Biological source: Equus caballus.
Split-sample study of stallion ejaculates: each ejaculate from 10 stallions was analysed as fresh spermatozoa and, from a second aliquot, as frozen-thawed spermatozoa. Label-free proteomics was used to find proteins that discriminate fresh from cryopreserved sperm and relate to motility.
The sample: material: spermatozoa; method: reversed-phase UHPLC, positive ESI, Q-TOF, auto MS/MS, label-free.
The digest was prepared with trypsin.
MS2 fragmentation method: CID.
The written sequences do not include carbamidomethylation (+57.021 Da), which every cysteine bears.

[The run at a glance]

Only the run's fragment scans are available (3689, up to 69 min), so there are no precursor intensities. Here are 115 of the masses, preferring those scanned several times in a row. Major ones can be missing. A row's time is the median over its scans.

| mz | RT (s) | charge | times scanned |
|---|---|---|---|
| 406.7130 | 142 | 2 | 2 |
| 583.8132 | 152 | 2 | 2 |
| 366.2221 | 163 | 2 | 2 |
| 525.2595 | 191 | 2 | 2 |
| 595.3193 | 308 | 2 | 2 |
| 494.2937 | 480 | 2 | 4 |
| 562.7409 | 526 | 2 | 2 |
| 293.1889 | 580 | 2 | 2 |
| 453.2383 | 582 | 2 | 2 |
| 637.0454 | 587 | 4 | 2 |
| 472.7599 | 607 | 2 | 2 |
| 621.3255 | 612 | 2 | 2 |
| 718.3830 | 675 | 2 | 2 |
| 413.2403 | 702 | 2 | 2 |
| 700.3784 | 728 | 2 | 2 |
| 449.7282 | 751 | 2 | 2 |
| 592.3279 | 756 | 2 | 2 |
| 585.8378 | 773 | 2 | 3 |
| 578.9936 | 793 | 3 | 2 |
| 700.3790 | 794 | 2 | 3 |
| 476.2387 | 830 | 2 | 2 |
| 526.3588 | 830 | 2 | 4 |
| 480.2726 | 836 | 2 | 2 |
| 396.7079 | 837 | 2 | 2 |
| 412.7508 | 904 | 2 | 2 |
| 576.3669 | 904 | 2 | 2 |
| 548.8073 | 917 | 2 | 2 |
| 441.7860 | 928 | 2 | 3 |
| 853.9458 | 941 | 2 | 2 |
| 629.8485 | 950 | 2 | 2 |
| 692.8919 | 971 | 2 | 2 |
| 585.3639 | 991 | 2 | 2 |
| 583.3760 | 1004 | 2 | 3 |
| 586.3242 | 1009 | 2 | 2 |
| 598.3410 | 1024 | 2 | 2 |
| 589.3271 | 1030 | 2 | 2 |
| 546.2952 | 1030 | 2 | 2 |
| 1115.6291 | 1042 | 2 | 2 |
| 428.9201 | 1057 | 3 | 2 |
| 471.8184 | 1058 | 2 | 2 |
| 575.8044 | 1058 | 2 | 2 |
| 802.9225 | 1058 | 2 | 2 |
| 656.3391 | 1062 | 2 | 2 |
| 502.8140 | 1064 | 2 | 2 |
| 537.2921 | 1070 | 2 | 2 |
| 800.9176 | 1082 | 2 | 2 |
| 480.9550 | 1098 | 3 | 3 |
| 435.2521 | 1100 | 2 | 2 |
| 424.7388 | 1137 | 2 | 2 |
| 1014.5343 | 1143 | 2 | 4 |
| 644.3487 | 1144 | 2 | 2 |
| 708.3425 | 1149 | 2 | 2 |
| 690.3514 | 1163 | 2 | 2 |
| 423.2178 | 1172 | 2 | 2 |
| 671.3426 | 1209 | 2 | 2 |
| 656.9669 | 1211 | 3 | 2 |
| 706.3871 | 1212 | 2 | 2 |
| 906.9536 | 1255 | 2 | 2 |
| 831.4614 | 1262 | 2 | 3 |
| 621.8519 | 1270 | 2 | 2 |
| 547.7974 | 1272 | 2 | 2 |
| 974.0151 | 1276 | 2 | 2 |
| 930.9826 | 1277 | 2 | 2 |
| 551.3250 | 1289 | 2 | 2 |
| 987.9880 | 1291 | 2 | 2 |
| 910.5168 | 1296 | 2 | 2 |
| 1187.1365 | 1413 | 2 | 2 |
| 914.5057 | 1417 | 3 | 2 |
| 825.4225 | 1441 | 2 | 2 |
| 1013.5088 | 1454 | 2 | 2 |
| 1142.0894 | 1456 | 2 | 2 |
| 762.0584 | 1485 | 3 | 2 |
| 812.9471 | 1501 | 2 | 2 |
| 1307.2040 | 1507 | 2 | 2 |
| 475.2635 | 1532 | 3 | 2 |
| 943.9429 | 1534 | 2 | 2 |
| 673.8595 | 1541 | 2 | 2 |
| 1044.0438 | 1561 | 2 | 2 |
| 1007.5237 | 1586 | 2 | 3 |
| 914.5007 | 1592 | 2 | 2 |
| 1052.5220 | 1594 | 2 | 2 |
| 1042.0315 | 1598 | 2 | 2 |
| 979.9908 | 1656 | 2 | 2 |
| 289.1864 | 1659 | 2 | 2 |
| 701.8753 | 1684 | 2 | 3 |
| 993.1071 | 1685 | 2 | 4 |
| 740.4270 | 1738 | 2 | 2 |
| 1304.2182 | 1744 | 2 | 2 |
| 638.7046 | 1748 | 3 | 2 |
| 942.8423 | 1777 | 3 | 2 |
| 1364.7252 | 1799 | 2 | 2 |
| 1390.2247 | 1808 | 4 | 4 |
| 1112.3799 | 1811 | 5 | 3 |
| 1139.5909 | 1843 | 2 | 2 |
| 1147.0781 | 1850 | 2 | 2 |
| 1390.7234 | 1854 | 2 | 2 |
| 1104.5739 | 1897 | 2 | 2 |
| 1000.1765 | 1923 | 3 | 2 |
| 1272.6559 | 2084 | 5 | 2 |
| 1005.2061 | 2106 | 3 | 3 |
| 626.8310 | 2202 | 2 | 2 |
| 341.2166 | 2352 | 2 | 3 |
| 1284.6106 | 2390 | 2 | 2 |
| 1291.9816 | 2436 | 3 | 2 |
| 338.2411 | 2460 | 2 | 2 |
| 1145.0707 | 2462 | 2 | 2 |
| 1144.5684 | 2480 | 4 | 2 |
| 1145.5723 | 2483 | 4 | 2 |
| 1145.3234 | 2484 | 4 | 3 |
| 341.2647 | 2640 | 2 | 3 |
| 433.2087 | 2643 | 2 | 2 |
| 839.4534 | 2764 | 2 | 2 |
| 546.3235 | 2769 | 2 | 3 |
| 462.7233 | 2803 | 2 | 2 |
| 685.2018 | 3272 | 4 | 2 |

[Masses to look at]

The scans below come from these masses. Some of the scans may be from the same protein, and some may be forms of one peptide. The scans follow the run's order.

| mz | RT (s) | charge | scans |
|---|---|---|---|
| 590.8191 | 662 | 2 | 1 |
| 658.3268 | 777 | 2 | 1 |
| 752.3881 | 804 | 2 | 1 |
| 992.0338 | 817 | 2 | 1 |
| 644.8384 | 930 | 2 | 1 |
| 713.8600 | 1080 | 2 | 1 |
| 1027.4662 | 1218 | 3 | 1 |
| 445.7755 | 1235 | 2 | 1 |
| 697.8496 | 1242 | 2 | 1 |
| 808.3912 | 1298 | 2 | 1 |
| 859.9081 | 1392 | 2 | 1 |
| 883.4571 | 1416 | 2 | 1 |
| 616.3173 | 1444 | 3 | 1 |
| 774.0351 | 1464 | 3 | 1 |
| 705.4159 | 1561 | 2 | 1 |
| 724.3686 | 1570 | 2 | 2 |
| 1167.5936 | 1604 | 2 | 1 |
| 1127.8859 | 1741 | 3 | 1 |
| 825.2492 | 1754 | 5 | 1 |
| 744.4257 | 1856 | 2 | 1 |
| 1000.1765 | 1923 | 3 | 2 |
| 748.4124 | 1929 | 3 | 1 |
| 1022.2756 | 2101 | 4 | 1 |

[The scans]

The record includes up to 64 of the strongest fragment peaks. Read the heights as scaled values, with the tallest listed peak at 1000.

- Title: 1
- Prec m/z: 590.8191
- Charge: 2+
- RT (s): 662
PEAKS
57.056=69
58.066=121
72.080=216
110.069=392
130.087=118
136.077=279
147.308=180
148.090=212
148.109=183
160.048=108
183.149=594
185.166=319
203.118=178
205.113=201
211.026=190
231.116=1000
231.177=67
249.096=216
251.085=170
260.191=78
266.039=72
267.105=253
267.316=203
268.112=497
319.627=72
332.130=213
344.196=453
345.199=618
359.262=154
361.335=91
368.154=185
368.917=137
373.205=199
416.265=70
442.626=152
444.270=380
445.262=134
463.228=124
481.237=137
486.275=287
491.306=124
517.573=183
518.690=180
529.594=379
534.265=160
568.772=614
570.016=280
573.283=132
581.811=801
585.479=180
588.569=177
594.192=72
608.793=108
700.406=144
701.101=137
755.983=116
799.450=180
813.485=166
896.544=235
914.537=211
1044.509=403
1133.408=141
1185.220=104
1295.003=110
Peaks accounted for: 72.080 imm. V | 110.069 imm. H | 249.096 b(2)-H2O | 267.105 b(2) | 368.154 b(3) | 463.228 b(4)-H2O | 481.237 b(4) | 534.265 b(5)-H2O | 581.811 precursor-H2O^2 | 700.406 y(6) | 813.485 y(7) | 914.537 y(8)
Top candidate: EHTLAVQVQR, probability 90%

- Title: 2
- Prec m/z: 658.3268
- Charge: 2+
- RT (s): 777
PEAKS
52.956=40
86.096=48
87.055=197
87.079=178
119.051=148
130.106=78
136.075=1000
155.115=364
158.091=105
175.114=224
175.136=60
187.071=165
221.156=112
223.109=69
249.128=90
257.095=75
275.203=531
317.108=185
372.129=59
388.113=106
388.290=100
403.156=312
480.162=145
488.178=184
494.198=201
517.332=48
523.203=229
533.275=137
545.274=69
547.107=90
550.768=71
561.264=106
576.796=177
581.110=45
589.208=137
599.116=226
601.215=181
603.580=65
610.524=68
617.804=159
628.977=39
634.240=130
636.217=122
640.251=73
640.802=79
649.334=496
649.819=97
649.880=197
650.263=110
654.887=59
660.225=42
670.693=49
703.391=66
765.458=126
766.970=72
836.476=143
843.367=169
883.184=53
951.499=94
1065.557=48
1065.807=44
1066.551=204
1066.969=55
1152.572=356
Peaks accounted for: 86.096 imm. L/I | 87.055 imm. N | 136.075 imm. Y | 223.109 a(2) | 275.203 y(2) | 317.108 int. SND | 388.290 y(3) | 480.162 b(4) | 517.332 y(4) | 533.275 y(9)^2 | 576.796 y(10)^2 | 634.240 b(6)-H2O | 649.334 precursor-H2O^2 | 649.819 precursor-NH3^2 | 765.458 y(6) | 836.476 y(7) | 951.499 y(8) | 1065.557 y(9) | 1152.572 y(10)
Top candidate: YSNDATFEIKK, probability 99%

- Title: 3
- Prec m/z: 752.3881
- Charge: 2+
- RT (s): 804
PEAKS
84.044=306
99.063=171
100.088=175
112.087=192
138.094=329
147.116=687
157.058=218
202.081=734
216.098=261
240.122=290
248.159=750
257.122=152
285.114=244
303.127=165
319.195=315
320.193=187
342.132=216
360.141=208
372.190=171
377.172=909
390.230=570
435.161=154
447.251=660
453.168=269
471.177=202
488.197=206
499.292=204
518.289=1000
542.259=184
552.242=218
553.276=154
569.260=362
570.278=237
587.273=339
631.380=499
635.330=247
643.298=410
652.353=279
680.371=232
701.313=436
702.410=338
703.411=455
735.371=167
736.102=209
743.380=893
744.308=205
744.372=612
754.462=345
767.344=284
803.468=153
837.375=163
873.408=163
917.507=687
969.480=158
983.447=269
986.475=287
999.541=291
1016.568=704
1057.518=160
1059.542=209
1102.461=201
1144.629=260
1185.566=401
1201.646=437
Peaks accounted for: 84.044 imm. Q-NH3 | 202.081 b(3) | 216.098 int. NT | 248.159 y(2) | 285.114 b(4)-H2O | 303.127 b(4) | 319.195 y(3) | 390.230 y(4) | 447.251 y(5) | 471.177 b(6)-NH3 | 518.289 y(6) | 569.260 b(7)-H2O | 587.273 b(7) | 631.380 y(7) | 680.371 y(15)^2 | 701.313 b(8) | 702.410 y(8) | 743.380 precursor-H2O^2 | 803.468 y(9) | 873.408 b(10) | 917.507 y(10) | 986.475 b(11) | 999.541 y(11)-NH3 | 1016.568 y(11) | 1057.518 b(12) | 1144.629 y(12) | 1185.566 b(14) | 1201.646 y(13)
Top candidate: SGGTGQVNTALAGAATK, probability 99%

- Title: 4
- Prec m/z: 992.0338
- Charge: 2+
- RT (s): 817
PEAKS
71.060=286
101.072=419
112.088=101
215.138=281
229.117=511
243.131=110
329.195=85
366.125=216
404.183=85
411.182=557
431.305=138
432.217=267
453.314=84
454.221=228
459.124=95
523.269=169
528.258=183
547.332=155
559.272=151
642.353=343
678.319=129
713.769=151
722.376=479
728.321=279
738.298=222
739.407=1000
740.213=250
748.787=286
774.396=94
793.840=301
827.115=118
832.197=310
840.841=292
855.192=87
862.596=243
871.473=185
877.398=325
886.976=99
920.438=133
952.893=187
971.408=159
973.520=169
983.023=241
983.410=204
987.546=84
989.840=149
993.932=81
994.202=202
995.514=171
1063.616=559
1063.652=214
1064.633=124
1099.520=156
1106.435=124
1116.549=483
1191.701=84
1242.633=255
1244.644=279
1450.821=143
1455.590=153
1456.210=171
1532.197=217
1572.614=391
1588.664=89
Peaks accounted for: 215.138 a(2) | 243.131 b(2) | 432.217 y(3) | 453.314 int. KPVK | 642.353 y(5) | 678.319 b(6) | 722.376 y(6)-NH3 | 739.407 y(6) | 920.438 b(8) | 983.023 precursor-H2O^2 | 1063.616 y(9) | 1099.520 b(10)-NH3 | 1116.549 b(10) | 1191.701 y(10) | 1244.644 b(11)
Top candidate: EIQYGSNKPVKPPLQER, probability 98%

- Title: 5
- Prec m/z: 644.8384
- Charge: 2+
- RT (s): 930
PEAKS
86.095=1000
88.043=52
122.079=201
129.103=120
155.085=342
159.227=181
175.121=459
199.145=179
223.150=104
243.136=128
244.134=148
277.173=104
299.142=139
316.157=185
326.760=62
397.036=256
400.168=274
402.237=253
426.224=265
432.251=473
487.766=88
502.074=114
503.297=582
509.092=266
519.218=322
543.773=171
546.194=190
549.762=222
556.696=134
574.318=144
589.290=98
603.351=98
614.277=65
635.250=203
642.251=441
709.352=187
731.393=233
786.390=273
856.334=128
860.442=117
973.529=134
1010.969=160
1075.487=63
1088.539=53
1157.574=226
Peaks accounted for: 86.095 imm. L/I | 175.121 y(1) | 432.251 y(3) | 503.297 y(4) | 731.393 y(6) | 786.390 b(7) | 860.442 y(7) | 973.529 y(8) | 1088.539 y(9) | 1157.574 y(10)-H2O
Top candidate: LSDLEEVAKER, probability 99%

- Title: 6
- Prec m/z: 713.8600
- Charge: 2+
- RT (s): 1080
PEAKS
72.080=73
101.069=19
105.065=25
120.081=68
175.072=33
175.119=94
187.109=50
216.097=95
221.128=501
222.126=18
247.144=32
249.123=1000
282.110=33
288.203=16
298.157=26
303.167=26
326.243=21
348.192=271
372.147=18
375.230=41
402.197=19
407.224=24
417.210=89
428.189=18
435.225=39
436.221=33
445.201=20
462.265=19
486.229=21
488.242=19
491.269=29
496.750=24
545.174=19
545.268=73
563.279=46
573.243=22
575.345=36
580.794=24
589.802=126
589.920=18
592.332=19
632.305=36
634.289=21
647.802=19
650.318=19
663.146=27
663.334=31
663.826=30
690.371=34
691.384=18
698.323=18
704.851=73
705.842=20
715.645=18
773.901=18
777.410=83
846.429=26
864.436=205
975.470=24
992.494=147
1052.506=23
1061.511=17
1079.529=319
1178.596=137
Peaks accounted for: 72.080 imm. V | 120.081 imm. F | 175.072 int. SS | 175.119 y(1) | 187.109 int. VS | 216.097 int. SQ | 221.128 a(2) | 247.144 int. FV | 249.123 b(2) | 288.203 y(2) | 348.192 b(3) | 375.230 y(3) | 402.197 int. VSQS | 407.224 a(4) | 417.210 b(4)-H2O | 435.225 b(4) | 462.265 y(4) | 488.242 y(9)-NH3^2 | 496.750 y(9)^2 | 545.268 b(5)-H2O | 563.279 b(5) | 575.345 y(5) | 580.794 y(11)-H2O^2 | 589.802 y(11)^2 | 632.305 b(6)-H2O | 650.318 b(6) | 663.334 y(12)^2 | 690.371 y(6) | 704.851 precursor-H2O^2 | 777.410 y(7) | 846.429 y(8)-H2O | 864.436 y(8) | 975.470 y(9)-NH3 | 992.494 y(9) | 1052.506 b(10) | 1061.511 y(10)-H2O | 1079.529 y(10) | 1178.596 y(11)
Top candidate: TFVSQSSDLSSLR, probability 99%

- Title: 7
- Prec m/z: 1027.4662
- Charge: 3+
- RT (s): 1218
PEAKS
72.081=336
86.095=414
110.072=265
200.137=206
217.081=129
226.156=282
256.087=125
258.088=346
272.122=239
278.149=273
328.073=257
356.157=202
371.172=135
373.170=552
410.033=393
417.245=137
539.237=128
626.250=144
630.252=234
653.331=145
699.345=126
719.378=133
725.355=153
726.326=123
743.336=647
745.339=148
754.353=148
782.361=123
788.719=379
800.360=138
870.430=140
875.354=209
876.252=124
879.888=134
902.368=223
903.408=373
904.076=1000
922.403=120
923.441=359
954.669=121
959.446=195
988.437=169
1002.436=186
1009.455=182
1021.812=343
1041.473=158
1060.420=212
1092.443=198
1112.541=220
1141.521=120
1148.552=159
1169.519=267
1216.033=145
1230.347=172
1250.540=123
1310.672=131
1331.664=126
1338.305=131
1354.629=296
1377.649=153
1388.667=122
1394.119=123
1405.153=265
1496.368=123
Peaks accounted for: 72.081 imm. V | 86.095 imm. L/I | 110.072 imm. H | 272.122 b(3) | 278.149 y(2) | 371.172 int. PCI | 373.170 b(4) | 630.252 b(6) | 743.336 b(7) | 782.361 b(8)-H2O | 800.360 b(8) | 923.441 y(18)^2 | 959.446 y(9) | 1021.812 precursor-NH3^3 | 1169.519 y(24)^2 | 1331.664 y(13) | 1354.629 y(27)^2 | 1388.667 y(14) | 1405.153 y(28)^2
Top candidate: VGDTPCIGSGGYADNDIGAISTTGHGESIMK, probability 90%

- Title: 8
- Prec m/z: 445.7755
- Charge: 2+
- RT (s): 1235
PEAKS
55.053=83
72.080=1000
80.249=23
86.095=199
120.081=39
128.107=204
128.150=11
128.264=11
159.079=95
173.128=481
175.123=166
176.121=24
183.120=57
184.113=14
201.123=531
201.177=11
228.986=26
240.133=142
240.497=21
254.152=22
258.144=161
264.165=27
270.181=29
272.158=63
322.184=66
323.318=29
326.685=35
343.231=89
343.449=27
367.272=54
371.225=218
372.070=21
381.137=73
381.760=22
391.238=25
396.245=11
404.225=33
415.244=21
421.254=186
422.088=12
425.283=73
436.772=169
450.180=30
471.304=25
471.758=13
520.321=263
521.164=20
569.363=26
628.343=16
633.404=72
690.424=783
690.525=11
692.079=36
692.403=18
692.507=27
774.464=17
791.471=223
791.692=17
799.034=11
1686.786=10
Peaks accounted for: 72.080 imm. V | 86.095 imm. L/I | 120.081 imm. F | 173.128 a(2) | 201.123 b(2) | 240.133 b(3)-H2O | 258.144 b(3) | 270.181 int. GLV | 272.158 int. TGL | 322.184 y(2) | 343.231 a(4) | 371.225 b(4) | 396.245 y(7)^2 | 404.225 y(3)-NH3 | 421.254 y(3) | 436.772 precursor-H2O^2 | 520.321 y(4) | 569.363 b(6) | 633.404 y(5) | 690.424 y(6) | 791.471 y(7)
Top candidate: VTGLVVFR, probability 99%

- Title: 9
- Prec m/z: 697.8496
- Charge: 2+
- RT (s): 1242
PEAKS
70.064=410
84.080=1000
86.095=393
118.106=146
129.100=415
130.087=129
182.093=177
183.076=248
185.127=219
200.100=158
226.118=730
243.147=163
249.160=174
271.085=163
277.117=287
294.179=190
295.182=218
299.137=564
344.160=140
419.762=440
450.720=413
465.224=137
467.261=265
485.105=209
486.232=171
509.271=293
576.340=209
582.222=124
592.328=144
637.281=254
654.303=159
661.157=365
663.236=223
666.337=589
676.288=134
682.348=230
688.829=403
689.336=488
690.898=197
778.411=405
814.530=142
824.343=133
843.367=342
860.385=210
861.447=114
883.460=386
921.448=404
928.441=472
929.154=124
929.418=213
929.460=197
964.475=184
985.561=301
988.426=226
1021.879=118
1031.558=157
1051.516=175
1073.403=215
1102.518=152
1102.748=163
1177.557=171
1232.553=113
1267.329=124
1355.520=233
Peaks accounted for: 84.080 imm. K-NH3 | 86.095 imm. L/I | 130.087 y(1)-NH3 | 294.179 y(2) | 467.261 b(4) | 689.336 precursor-NH3^2 | 928.441 y(8) | 988.426 b(9)
Top candidate: [-17.0265]-QLNKGGEYDIFK, probability 90%

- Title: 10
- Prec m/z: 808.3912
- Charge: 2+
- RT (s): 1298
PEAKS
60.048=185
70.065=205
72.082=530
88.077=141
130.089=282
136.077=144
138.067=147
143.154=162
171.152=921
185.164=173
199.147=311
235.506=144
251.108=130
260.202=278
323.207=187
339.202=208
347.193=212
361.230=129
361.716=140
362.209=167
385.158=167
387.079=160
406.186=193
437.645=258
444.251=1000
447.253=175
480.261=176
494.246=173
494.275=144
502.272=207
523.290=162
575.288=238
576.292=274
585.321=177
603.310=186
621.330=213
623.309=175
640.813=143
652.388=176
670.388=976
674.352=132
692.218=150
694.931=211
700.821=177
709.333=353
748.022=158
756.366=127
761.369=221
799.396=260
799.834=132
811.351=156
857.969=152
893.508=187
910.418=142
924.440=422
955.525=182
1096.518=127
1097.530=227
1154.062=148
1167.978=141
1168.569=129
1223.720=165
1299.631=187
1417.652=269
Peaks accounted for: 70.065 imm. P | 72.082 imm. V | 130.089 y(1)-NH3 | 136.077 imm. Y | 171.152 a(2) | 199.147 b(2) | 347.193 y(3) | 362.209 b(3) | 444.251 y(4) | 502.272 b(5)-H2O | 575.288 y(5) | 603.310 b(6)-H2O | 621.330 b(6) | 674.352 b(7)-H2O | 700.821 y(12)-NH3^2 | 709.333 y(12)^2 | 761.369 y(6) | 799.396 precursor-H2O^2 | 924.440 y(7) | 1096.518 y(9) | 1417.652 y(12)
Top candidate: VVYSATAYWMPAEK, probability 99%

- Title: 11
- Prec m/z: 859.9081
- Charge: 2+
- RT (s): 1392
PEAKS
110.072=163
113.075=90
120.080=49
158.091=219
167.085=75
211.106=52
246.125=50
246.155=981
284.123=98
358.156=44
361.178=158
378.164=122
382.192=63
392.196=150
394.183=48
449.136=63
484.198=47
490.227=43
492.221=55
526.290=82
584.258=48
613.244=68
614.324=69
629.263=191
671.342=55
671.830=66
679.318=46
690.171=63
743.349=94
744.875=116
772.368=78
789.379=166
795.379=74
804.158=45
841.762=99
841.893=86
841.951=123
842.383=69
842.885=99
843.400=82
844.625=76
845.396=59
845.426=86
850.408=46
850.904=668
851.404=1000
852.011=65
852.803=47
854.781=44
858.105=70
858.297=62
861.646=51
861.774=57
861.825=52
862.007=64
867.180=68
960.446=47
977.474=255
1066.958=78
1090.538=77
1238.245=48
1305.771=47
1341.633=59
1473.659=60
Peaks accounted for: 110.072 imm. H | 120.080 imm. F | 158.091 y(1)-NH3 | 246.155 y(2) | 361.178 y(3) | 378.164 b(3) | 490.227 y(4) | 629.263 b(5) | 671.342 y(11)^2 | 744.875 y(12)^2 | 772.368 y(6)-NH3 | 789.379 y(6) | 795.379 y(13)^2 | 843.400 b(7) | 850.904 precursor-H2O^2 | 851.404 precursor-NH3^2 | 960.446 y(8)-NH3 | 977.474 y(8) | 1090.538 y(9) | 1341.633 y(11) | 1473.659 b(12)
Top candidate: ETFNHLTSWLEDAR, probability 99%

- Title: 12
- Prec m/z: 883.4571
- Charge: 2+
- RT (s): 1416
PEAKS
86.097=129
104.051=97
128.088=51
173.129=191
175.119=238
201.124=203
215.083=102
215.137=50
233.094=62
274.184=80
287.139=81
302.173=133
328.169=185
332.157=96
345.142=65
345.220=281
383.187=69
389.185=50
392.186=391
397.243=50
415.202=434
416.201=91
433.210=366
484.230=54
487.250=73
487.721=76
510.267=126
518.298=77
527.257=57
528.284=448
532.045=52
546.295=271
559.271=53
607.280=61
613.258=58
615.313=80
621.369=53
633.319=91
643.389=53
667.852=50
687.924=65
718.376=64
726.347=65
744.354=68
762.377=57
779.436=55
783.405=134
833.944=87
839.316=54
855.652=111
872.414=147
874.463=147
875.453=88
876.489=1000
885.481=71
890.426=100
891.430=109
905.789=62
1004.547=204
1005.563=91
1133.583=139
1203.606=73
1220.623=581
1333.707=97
Peaks accounted for: 86.097 imm. L/I | 104.051 imm. M | 173.129 a(2) | 175.119 y(1) | 201.124 b(2) | 215.083 int. MT-H2O | 215.137 int. TI | 233.094 int. MT | 274.184 y(2) | 302.173 int. TIS | 345.142 int. SEQ | 345.220 y(3) | 415.202 b(4)-H2O | 433.210 b(4) | 518.298 a(5) | 528.284 b(5)-H2O | 546.295 b(5) | 615.313 b(6)-H2O | 621.369 y(5) | 633.319 b(6) | 744.354 b(7)-H2O | 762.377 b(7) | 779.436 y(7) | 783.405 y(14)^2 | 872.414 b(8)-H2O | 874.463 precursor-H2O^2 | 876.489 y(8) | 890.426 b(8) | 891.430 b(8) 13C | 1004.547 y(9) | 1133.583 y(10) | 1203.606 y(11)-NH3 | 1220.623 y(11) | 1333.707 y(12)
Top candidate: SLMTISEQPSAYLAVR, probability 99%

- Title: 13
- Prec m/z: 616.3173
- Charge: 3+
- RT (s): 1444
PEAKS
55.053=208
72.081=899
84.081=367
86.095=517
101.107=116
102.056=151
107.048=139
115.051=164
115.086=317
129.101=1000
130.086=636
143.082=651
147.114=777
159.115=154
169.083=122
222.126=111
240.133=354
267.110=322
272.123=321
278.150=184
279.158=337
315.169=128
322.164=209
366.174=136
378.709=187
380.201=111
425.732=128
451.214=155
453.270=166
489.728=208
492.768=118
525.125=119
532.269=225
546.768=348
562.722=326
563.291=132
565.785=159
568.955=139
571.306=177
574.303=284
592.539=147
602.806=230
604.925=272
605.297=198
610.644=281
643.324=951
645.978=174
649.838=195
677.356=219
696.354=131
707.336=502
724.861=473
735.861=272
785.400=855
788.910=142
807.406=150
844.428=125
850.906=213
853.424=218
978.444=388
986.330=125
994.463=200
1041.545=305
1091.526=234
Peaks accounted for: 72.081 imm. V | 84.081 imm. K-NH3 | 86.095 imm. L/I | 101.107 imm. K | 102.056 imm. E | 115.086 a(2) | 129.101 y(1)-H2O | 130.086 y(1)-NH3 | 143.082 b(2) | 147.114 y(1) | 267.110 int. HE | 272.123 b(3) | 278.150 y(2) | 322.164 y(5)^2 | 366.174 int. HEV | 378.709 y(6)^2 | 489.728 b(10)^2 | 492.768 y(8)^2 | 568.955 y(15)^3 | 602.806 b(12)^2 | 610.644 precursor-NH3^3 | 643.324 y(5) | 707.336 b(7) | 735.861 b(14)^2 | 785.400 b(15)^2 | 844.428 y(15)-NH3^2 | 850.906 b(16)^2 | 978.444 b(10) | 1041.545 y(9) | 1091.526 b(11)
Top candidate: AAEKGYSVGDLLHEVMK, probability 99%

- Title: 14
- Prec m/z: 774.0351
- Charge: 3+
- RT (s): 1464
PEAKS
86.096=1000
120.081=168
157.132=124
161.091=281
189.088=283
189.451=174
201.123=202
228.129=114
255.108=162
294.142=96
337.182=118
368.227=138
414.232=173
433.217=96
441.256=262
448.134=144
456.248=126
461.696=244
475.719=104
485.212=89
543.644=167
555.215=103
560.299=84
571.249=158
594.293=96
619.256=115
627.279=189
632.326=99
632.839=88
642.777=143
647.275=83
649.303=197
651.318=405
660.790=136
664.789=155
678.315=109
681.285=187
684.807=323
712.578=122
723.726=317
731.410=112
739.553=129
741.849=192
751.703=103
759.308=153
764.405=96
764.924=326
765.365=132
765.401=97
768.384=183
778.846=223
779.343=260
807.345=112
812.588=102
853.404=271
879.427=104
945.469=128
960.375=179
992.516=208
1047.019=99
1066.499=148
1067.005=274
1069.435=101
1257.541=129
Peaks accounted for: 86.096 imm. L/I | 120.081 imm. F | 161.091 a(2) | 189.088 b(2) | 594.293 y(5) | 651.318 y(6) | 664.789 b(13)^2 | 764.405 y(7) | 778.846 b(15)^2 | 779.343 b(15)^2 13C | 879.427 y(8) | 992.516 y(9) | 1066.499 y(20)^2 | 1067.005 y(20)^2 13C | 1257.541 b(12)
Top candidate: STPDGTEHGDFLALDLGGTNFR, probability 90%

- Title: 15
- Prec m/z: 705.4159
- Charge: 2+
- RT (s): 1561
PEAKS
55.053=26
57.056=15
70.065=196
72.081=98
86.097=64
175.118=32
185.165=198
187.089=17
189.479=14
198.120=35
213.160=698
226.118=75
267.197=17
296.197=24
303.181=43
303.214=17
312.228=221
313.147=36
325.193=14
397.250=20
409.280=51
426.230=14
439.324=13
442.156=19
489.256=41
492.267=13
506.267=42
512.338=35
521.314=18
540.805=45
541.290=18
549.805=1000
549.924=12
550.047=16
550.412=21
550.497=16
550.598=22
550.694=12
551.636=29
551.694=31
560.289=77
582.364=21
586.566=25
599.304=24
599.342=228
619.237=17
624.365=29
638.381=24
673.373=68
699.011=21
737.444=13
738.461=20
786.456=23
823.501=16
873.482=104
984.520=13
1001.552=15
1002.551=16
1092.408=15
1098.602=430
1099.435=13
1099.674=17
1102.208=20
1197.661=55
Peaks accounted for: 70.065 imm. P | 72.081 imm. V | 86.097 imm. L/I | 175.118 y(1) | 185.165 a(2) | 213.160 b(2) | 226.118 int. PQ | 296.197 int. VVP | 303.181 y(2) | 312.228 b(3) | 313.147 int. PQS | 409.280 b(4) | 426.230 int. PQSL | 489.256 y(3) | 492.267 y(8)-H2O^2 | 540.805 y(9)-H2O^2 | 541.290 y(9)-NH3^2 | 549.805 y(9)^2 | 560.289 y(4) | 599.342 y(10)^2 | 624.365 b(6) | 673.373 y(5) | 737.444 b(7) | 786.456 y(6) | 873.482 y(7) | 984.520 y(8)-NH3 | 1001.552 y(8) | 1002.551 y(8) 13C | 1098.602 y(9) | 1197.661 y(10)
Top candidate: LVVPQSLLAWQR, probability 99%

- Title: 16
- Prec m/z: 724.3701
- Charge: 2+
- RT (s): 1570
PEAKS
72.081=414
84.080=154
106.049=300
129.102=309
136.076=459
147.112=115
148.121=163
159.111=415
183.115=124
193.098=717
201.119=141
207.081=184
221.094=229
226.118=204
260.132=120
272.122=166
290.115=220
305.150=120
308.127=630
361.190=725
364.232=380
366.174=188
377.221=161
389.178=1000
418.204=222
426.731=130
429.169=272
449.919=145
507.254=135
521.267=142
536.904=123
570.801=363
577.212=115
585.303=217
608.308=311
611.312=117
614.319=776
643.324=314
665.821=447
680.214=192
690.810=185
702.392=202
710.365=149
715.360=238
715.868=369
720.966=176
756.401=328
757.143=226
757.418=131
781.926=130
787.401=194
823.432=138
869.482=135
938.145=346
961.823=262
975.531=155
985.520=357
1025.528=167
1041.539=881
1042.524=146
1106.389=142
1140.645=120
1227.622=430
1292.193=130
Relative to scan 13, this peptide measures about 399.20 Da lighter. Shared peaks include that scan's y(1), y(5) and y(9). Moved by the same mass: that scan's b(7) to 308.127 (b(3) here).
Peaks accounted for: 72.081 imm. V | 84.080 imm. K-NH3 | 129.102 y(1)-H2O | 136.076 imm. Y | 147.112 y(1) | 193.098 a(2) | 221.094 b(2) | 272.122 int. VGD | 290.115 b(3)-H2O | 308.127 b(3) | 364.232 int. LLH | 366.174 int. HEV | 377.221 y(3) | 389.178 b(4)-H2O | 426.731 y(7)-NH3^2 | 521.267 y(9)^2 | 570.801 y(10)^2 | 614.319 y(11)^2 | 643.324 y(5) | 715.360 precursor-H2O^2 | 756.401 y(6) | 787.401 b(8)-H2O | 869.482 y(7) | 1041.539 y(9) | 1227.622 y(11)
Top candidate: GYSVGDLLHEVMK, probability 90%

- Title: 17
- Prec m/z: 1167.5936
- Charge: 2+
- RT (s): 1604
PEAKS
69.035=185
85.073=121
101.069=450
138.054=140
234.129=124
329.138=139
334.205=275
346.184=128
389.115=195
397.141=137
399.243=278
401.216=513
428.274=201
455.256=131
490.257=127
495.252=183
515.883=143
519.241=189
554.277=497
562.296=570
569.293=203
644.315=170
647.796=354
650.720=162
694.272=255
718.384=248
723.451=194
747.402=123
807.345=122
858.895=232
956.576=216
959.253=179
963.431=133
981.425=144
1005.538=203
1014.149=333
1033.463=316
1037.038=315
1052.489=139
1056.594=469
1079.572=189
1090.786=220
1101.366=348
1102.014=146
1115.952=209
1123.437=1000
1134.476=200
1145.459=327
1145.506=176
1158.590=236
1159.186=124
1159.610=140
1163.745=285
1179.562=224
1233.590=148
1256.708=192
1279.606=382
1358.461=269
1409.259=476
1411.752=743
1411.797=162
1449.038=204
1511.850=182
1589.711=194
Peaks accounted for: 101.069 imm. Q | 562.296 y(5) | 718.384 y(7) | 747.402 y(16)-NH3^2 | 807.345 b(8)-NH3 | 963.431 b(10)-NH3 | 1033.463 b(11)-H2O | 1037.038 y(22)^2 | 1056.594 y(11) | 1158.590 precursor-H2O^2 | 1179.562 b(12) | 1411.752 y(15)
Top candidate: NFYGGN[+0.9840]GIVGAQVPLGAGVALACK, probability 45%

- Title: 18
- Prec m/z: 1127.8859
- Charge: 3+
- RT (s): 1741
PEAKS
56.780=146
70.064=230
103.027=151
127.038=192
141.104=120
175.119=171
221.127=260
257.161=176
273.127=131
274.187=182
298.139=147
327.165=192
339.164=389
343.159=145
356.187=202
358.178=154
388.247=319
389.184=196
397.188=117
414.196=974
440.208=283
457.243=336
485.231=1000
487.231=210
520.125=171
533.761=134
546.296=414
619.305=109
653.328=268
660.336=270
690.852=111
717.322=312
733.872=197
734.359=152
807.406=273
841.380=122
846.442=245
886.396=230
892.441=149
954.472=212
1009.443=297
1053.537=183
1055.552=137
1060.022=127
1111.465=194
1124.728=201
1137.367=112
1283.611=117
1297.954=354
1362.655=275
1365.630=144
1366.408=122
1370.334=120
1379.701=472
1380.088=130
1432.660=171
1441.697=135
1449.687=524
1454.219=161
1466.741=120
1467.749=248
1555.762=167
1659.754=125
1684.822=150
Peaks accounted for: 70.064 imm. P | 175.119 y(1) | 257.161 y(2)-NH3 | 274.187 y(2) | 327.165 int. PTQ | 343.159 b(4) | 414.196 b(5) | 485.231 b(6) | 546.296 y(5) | 653.328 b(8) | 660.336 y(6) | 733.872 y(13)^2 | 807.406 y(7) | 892.441 b(11) | 954.472 y(8) | 1053.537 y(9) | 1362.655 b(16) | 1379.701 y(12) | 1432.660 b(17)-NH3 | 1449.687 b(17) | 1466.741 y(13) | 1555.762 y(31)^2 | 1684.822 y(15)
Top candidate: AEAAAAPAPAAGPGQMSFTFASPTQVFFNSANVR, probability 99%

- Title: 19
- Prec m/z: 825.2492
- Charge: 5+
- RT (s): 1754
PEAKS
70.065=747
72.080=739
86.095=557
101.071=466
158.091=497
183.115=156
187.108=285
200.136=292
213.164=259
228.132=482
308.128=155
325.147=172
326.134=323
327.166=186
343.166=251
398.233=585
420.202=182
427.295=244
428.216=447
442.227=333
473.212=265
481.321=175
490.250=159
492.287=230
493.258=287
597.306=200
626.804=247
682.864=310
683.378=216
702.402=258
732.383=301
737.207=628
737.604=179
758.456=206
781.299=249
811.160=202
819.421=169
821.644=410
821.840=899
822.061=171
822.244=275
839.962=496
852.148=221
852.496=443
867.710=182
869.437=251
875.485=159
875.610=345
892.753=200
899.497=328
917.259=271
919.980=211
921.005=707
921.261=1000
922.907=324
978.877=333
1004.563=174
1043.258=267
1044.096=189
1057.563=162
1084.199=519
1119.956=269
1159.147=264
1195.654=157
Peaks accounted for: 70.065 imm. P | 72.080 imm. V | 86.095 imm. L/I | 101.071 a(1) | 200.136 a(2) | 228.132 b(2) | 325.147 b(3)-H2O | 326.134 b(3)-NH3 | 327.166 int. PTQ | 343.166 b(3) | 442.227 b(4) | 473.212 y(9)^2 | 493.258 y(5) | 821.644 precursor-H2O^5 | 821.840 precursor-NH3^5 | 869.437 b(8) | 875.485 y(25)^3 | 1159.147 y(22)^2
Top candidate: QVDVPTQTGAFGILAAHVPTLQVLRPGLVVVHAEDGTTSK, probability 60%

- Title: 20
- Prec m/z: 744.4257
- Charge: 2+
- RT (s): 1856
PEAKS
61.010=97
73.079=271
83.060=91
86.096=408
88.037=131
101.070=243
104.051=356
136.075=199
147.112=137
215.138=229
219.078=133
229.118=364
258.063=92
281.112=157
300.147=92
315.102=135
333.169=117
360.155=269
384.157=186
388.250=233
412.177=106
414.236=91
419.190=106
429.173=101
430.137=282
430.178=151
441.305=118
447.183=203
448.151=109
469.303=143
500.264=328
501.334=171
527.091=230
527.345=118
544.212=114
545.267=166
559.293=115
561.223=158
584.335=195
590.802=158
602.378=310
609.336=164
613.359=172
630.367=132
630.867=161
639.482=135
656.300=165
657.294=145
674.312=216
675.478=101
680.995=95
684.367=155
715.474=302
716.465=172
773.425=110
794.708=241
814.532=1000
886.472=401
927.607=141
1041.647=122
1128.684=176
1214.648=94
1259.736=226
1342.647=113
Peaks accounted for: 86.096 imm. L/I | 88.037 imm. D | 101.070 imm. Q | 104.051 imm. M | 147.112 y(1) | 215.138 int. LT | 219.078 int. MS | 229.118 b(2) | 360.155 b(3) | 388.250 y(3) | 419.190 a(4) | 429.173 b(4)-H2O | 441.305 int. LTLI | 447.183 b(4) | 501.334 y(4) | 544.212 b(5)-NH3 | 561.223 b(5) | 602.378 y(5) | 630.367 y(11)^2 | 630.867 y(11)^2 13C | 656.300 b(6)-H2O | 657.294 b(6)-NH3 | 674.312 b(6) | 715.474 y(6) | 814.532 y(7) | 886.472 b(8) | 927.607 y(8) | 1041.647 y(9) | 1128.684 y(10) | 1259.736 y(11)
Top candidate: LDMSNIVLTLIQK, probability 99%

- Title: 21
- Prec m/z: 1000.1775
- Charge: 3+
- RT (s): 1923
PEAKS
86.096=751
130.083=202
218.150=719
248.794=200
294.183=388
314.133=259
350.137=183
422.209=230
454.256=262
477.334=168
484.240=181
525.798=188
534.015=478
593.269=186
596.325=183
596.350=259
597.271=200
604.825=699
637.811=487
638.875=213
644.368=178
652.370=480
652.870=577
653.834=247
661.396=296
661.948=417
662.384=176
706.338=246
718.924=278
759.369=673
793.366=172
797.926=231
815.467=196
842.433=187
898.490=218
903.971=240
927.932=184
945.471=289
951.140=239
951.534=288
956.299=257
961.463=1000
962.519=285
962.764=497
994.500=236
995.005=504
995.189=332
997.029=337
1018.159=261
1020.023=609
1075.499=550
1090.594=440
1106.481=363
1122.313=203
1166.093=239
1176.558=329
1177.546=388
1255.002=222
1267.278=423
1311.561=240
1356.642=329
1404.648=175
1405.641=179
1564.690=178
Peaks accounted for: 86.096 imm. L/I | 218.150 y(2) | 314.133 int. PSE | 484.240 int. PASLD | 525.798 b(10)^2 | 593.269 y(5) | 596.325 b(12)-NH3^2 | 604.825 b(12)^2 | 652.370 b(13)-H2O^2 | 652.870 b(13)-NH3^2 | 706.338 y(6) | 793.366 y(7) | 797.926 b(15)^2 | 951.534 b(9) | 961.463 y(9) | 962.519 b(18)^2 | 994.500 precursor-NH3^3 | 1075.499 y(10) | 1090.594 b(11)-NH3 | 1176.558 y(11) | 1404.648 y(13) | 1405.641 y(13) 13C | 1564.690 y(14)
Top candidate: LGRPTLPSEVGTIICDITNPASLDEMAK, probability 90%

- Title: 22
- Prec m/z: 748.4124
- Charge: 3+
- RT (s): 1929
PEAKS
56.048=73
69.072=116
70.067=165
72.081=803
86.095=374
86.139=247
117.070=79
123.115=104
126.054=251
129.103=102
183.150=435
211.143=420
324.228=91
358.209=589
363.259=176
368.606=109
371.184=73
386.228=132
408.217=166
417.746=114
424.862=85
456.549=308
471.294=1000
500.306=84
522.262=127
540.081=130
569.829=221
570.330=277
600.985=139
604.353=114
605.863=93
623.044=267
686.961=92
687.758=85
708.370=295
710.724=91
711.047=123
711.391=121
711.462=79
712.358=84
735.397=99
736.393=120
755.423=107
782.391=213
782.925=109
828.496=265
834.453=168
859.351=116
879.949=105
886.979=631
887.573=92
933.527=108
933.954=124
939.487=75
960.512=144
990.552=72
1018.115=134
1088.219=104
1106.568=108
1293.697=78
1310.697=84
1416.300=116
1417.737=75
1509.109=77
Peaks accounted for: 70.067 imm. P | 72.081 imm. V | 86.095 imm. L/I | 183.150 a(2) | 211.143 b(2) | 324.228 b(3) | 358.209 int. PIF | 471.294 b(4) | 604.353 y(5) | 708.370 y(13)^2 | 710.724 y(19)^3 | 735.397 y(6) | 828.496 b(7) | 834.453 y(7) | 886.979 y(16)^2 | 933.527 y(8) | 960.512 y(17)^2 | 990.552 y(9) | 1293.697 b(12)-NH3 | 1310.697 b(12)
Top candidate: IPIFPLFPNVDGVVMGKPFR, probability 90%

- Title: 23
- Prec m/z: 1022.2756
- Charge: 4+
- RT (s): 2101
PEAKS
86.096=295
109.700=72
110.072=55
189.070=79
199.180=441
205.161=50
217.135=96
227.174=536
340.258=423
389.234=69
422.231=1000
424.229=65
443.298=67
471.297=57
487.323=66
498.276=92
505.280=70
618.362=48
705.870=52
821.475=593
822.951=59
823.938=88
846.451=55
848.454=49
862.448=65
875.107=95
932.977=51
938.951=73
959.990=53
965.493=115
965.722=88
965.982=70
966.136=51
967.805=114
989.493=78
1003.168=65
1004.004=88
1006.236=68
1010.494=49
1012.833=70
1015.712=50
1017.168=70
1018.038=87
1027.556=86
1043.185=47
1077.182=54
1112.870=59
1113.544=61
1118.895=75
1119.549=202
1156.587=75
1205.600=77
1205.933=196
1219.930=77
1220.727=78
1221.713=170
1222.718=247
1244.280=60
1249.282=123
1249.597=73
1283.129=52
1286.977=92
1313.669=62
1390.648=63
Peaks accounted for: 86.096 imm. L/I | 110.072 imm. H | 199.180 a(2) | 227.174 b(2) | 340.258 b(3) | 389.234 y(3) | 471.297 b(4) | 505.280 y(9)-H2O^2 | 618.362 b(5) | 875.107 y(23)^3 | 989.493 y(26)^3 | 1004.004 y(18)^2 | 1118.895 y(29)^3 | 1156.587 y(30)^3 | 1205.600 y(31)^3 | 1205.933 y(31)^3 13C | 1249.282 y(32)^3 | 1286.977 y(33)^3 | 1313.669 b(34)^3
Top candidate: ILLMFLDICTELSKLCQHFEALHSGTPVTNNLLEK via the M+1 peak, probability 35%

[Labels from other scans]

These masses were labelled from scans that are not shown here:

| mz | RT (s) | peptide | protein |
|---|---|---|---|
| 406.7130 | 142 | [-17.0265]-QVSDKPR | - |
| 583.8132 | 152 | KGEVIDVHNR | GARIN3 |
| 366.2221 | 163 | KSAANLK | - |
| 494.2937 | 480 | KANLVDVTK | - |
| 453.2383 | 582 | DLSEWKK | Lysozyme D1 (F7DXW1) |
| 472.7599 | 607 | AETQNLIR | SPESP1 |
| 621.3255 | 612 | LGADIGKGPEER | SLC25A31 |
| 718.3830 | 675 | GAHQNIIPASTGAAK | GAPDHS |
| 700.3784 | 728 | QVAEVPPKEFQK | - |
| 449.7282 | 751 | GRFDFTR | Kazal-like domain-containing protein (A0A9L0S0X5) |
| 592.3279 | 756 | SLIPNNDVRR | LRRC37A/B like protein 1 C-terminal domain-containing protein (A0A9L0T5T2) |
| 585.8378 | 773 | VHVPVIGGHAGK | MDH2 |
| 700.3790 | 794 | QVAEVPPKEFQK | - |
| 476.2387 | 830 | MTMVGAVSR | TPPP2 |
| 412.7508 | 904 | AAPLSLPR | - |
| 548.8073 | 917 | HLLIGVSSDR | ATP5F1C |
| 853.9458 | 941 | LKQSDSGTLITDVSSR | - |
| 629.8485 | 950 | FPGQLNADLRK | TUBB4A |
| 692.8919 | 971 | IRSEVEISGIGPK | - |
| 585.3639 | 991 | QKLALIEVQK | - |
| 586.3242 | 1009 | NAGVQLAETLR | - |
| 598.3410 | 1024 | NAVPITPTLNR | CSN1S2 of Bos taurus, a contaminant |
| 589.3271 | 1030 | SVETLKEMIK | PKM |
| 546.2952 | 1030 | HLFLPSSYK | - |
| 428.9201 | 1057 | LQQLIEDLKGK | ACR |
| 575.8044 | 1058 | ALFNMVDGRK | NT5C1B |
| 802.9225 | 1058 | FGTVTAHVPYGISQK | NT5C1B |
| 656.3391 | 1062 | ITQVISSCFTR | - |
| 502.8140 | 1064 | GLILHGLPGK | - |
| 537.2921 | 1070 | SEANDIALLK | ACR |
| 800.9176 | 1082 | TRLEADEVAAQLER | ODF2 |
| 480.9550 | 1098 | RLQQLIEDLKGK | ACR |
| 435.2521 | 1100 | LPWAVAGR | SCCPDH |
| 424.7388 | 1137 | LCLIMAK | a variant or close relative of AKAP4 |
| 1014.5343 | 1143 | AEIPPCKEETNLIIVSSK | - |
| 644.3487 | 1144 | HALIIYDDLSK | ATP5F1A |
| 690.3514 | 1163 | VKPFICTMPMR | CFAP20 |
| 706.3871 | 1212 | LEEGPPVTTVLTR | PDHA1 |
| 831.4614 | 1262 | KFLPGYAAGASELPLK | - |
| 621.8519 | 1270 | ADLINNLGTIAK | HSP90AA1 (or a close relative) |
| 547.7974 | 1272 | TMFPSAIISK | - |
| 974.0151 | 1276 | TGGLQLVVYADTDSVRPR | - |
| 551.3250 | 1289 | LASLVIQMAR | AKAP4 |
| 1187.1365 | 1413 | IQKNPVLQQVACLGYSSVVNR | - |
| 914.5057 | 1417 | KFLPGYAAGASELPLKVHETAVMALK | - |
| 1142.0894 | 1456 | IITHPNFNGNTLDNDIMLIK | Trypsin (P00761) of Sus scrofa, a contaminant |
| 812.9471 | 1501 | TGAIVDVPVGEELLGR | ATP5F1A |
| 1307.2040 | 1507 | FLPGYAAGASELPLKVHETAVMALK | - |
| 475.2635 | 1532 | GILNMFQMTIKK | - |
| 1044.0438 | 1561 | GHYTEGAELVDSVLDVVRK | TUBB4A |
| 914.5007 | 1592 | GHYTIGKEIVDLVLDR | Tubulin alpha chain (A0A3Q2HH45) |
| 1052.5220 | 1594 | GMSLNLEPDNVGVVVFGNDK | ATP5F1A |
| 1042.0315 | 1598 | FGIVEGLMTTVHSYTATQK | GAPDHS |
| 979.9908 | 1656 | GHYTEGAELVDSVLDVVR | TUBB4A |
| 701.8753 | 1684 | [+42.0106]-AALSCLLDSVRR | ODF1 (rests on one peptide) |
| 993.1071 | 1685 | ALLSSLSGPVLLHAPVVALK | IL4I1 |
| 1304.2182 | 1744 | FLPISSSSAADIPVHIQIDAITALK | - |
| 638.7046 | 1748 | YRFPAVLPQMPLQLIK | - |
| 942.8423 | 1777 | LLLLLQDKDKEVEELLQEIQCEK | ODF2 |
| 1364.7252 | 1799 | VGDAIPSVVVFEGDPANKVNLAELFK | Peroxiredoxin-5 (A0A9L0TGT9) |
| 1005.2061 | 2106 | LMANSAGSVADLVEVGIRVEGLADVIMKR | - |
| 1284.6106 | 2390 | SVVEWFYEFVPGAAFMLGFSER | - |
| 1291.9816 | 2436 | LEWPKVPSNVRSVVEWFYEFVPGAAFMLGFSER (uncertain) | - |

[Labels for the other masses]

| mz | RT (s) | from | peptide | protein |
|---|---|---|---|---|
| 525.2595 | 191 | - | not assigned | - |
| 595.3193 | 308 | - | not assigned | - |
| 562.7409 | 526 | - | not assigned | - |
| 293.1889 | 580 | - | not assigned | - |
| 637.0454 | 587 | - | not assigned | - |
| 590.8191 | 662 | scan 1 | EHTLAVQVQR | CFAP45 |
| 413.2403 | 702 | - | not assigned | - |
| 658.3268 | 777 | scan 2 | YSNDATFEIKK | PDHA2 |
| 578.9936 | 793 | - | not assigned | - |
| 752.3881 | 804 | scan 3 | SGGTGQVNTALAGAATK | GARIN3 |
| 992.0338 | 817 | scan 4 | EIQYGSNKPVKPPLQER | ACR |
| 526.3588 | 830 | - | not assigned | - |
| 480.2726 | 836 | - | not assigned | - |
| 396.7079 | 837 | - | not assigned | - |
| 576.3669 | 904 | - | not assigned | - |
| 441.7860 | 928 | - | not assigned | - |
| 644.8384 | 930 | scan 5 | LSDLEEVAKER | CFAP45 |
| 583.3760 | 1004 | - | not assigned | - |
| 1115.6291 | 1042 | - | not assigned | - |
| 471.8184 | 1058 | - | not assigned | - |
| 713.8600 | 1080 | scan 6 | TFVSQSSDLSSLR | SPACA9 |
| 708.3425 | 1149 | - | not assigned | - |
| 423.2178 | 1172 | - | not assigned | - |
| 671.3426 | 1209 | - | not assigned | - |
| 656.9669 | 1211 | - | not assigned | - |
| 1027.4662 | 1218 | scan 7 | VGDTPCIGSGGYADNDIGAISTTGHGESIMK | ASRGL1 |
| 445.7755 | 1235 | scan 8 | VTGLVVFR | SOD3 |
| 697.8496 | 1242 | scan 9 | [-17.0265]-QLNKGGEYDIFK | GARIN3 |
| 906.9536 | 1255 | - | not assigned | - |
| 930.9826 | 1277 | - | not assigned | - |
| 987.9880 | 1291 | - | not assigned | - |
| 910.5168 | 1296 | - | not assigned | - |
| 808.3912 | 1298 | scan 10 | VVYSATAYWMPAEK | PLBD1 |
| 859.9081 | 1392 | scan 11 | ETFNHLTSWLEDAR | a variant or close relative of RAB2A |
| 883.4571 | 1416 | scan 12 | SLMTISEQPSAYLAVR | Cylicin N-terminal domain-containing protein (A0A3Q2IFN4) |
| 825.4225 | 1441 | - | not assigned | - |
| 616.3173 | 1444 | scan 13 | AAEKGYSVGDLLHEVMK | AKAP4 |
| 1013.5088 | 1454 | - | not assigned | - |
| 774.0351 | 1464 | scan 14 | STPDGTEHGDFLALDLGGTNFR | HK1 |
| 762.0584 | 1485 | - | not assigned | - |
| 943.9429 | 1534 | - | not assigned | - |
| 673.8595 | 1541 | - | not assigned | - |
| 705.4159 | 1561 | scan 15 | LVVPQSLLAWQR | PLBD1 |
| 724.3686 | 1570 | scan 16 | GYSVGDLLHEVMK | AKAP4 |
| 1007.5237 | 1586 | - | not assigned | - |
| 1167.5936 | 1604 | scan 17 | NFYGGN[+0.9840]GIVGAQVPLGAGVALACK (only a guess) | PDHA2, if the peptide is right |
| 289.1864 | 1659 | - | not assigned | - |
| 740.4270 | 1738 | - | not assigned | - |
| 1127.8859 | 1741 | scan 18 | AEAAAAPAPAAGPGQMSFTFASPTQVFFNSANVR | ATP5F1D |
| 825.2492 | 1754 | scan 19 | QVDVPTQTGAFGILAAHVPTLQVLRPGLVVVHAEDGTTSK (uncertain) | ATP5F1D, if the peptide is right |
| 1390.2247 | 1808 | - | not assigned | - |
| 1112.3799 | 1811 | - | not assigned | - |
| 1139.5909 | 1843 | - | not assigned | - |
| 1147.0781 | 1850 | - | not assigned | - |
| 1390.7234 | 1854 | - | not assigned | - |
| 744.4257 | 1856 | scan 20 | LDMSNIVLTLIQK | AKAP4 |
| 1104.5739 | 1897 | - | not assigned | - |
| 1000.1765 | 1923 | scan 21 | LGRPTLPSEVGTIICDITNPASLDEMAK | SCCPDH |
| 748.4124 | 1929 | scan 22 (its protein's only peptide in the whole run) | IPIFPLFPNVDGVVMGKPFR | EF-hand calcium binding domain 3 (A0A9L0S9M7) (rests on one peptide) |
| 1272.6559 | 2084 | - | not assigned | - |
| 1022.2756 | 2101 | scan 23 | ILLMFLDICTELSKLCQHFEALHSGTPVTNNLLEK via the M+1 peak (only a guess) | SPACA9, if the peptide is right |
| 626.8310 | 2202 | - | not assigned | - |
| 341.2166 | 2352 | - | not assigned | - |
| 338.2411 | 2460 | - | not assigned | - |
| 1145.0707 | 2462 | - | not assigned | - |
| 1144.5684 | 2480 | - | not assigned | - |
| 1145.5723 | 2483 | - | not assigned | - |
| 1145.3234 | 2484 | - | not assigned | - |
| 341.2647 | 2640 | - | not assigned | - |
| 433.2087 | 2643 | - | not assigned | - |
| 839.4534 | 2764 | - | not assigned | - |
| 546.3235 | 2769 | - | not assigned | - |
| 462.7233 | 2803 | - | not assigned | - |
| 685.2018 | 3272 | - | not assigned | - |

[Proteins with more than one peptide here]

- Scans 1 and 5: 2 peptides of Cilia and flagella associated protein 45 (CFAP45, F7C446). These scans cover residues 160-170 and 430-439 of its 1031 residues.
- Scans 3 and 9: 2 peptides of Golgi associated RAB2B interactor family member 3 (GARIN3, A0A9L0SY79). These scans cover residues 85-96 and 340-356 of its 641 residues.
- Scans 10 and 15: 2 peptides of Phospholipase B-like (PLBD1, A0A9L0S1D6). These scans cover residues 40-53 and 315-326 of its 557 residues.
- Scans 13, 16 and 20: 3 peptides of A-kinase anchoring protein 4 (AKAP4, F6Y5Z4). These scans cover residues 616-628 and 805-821 of its 848 residues.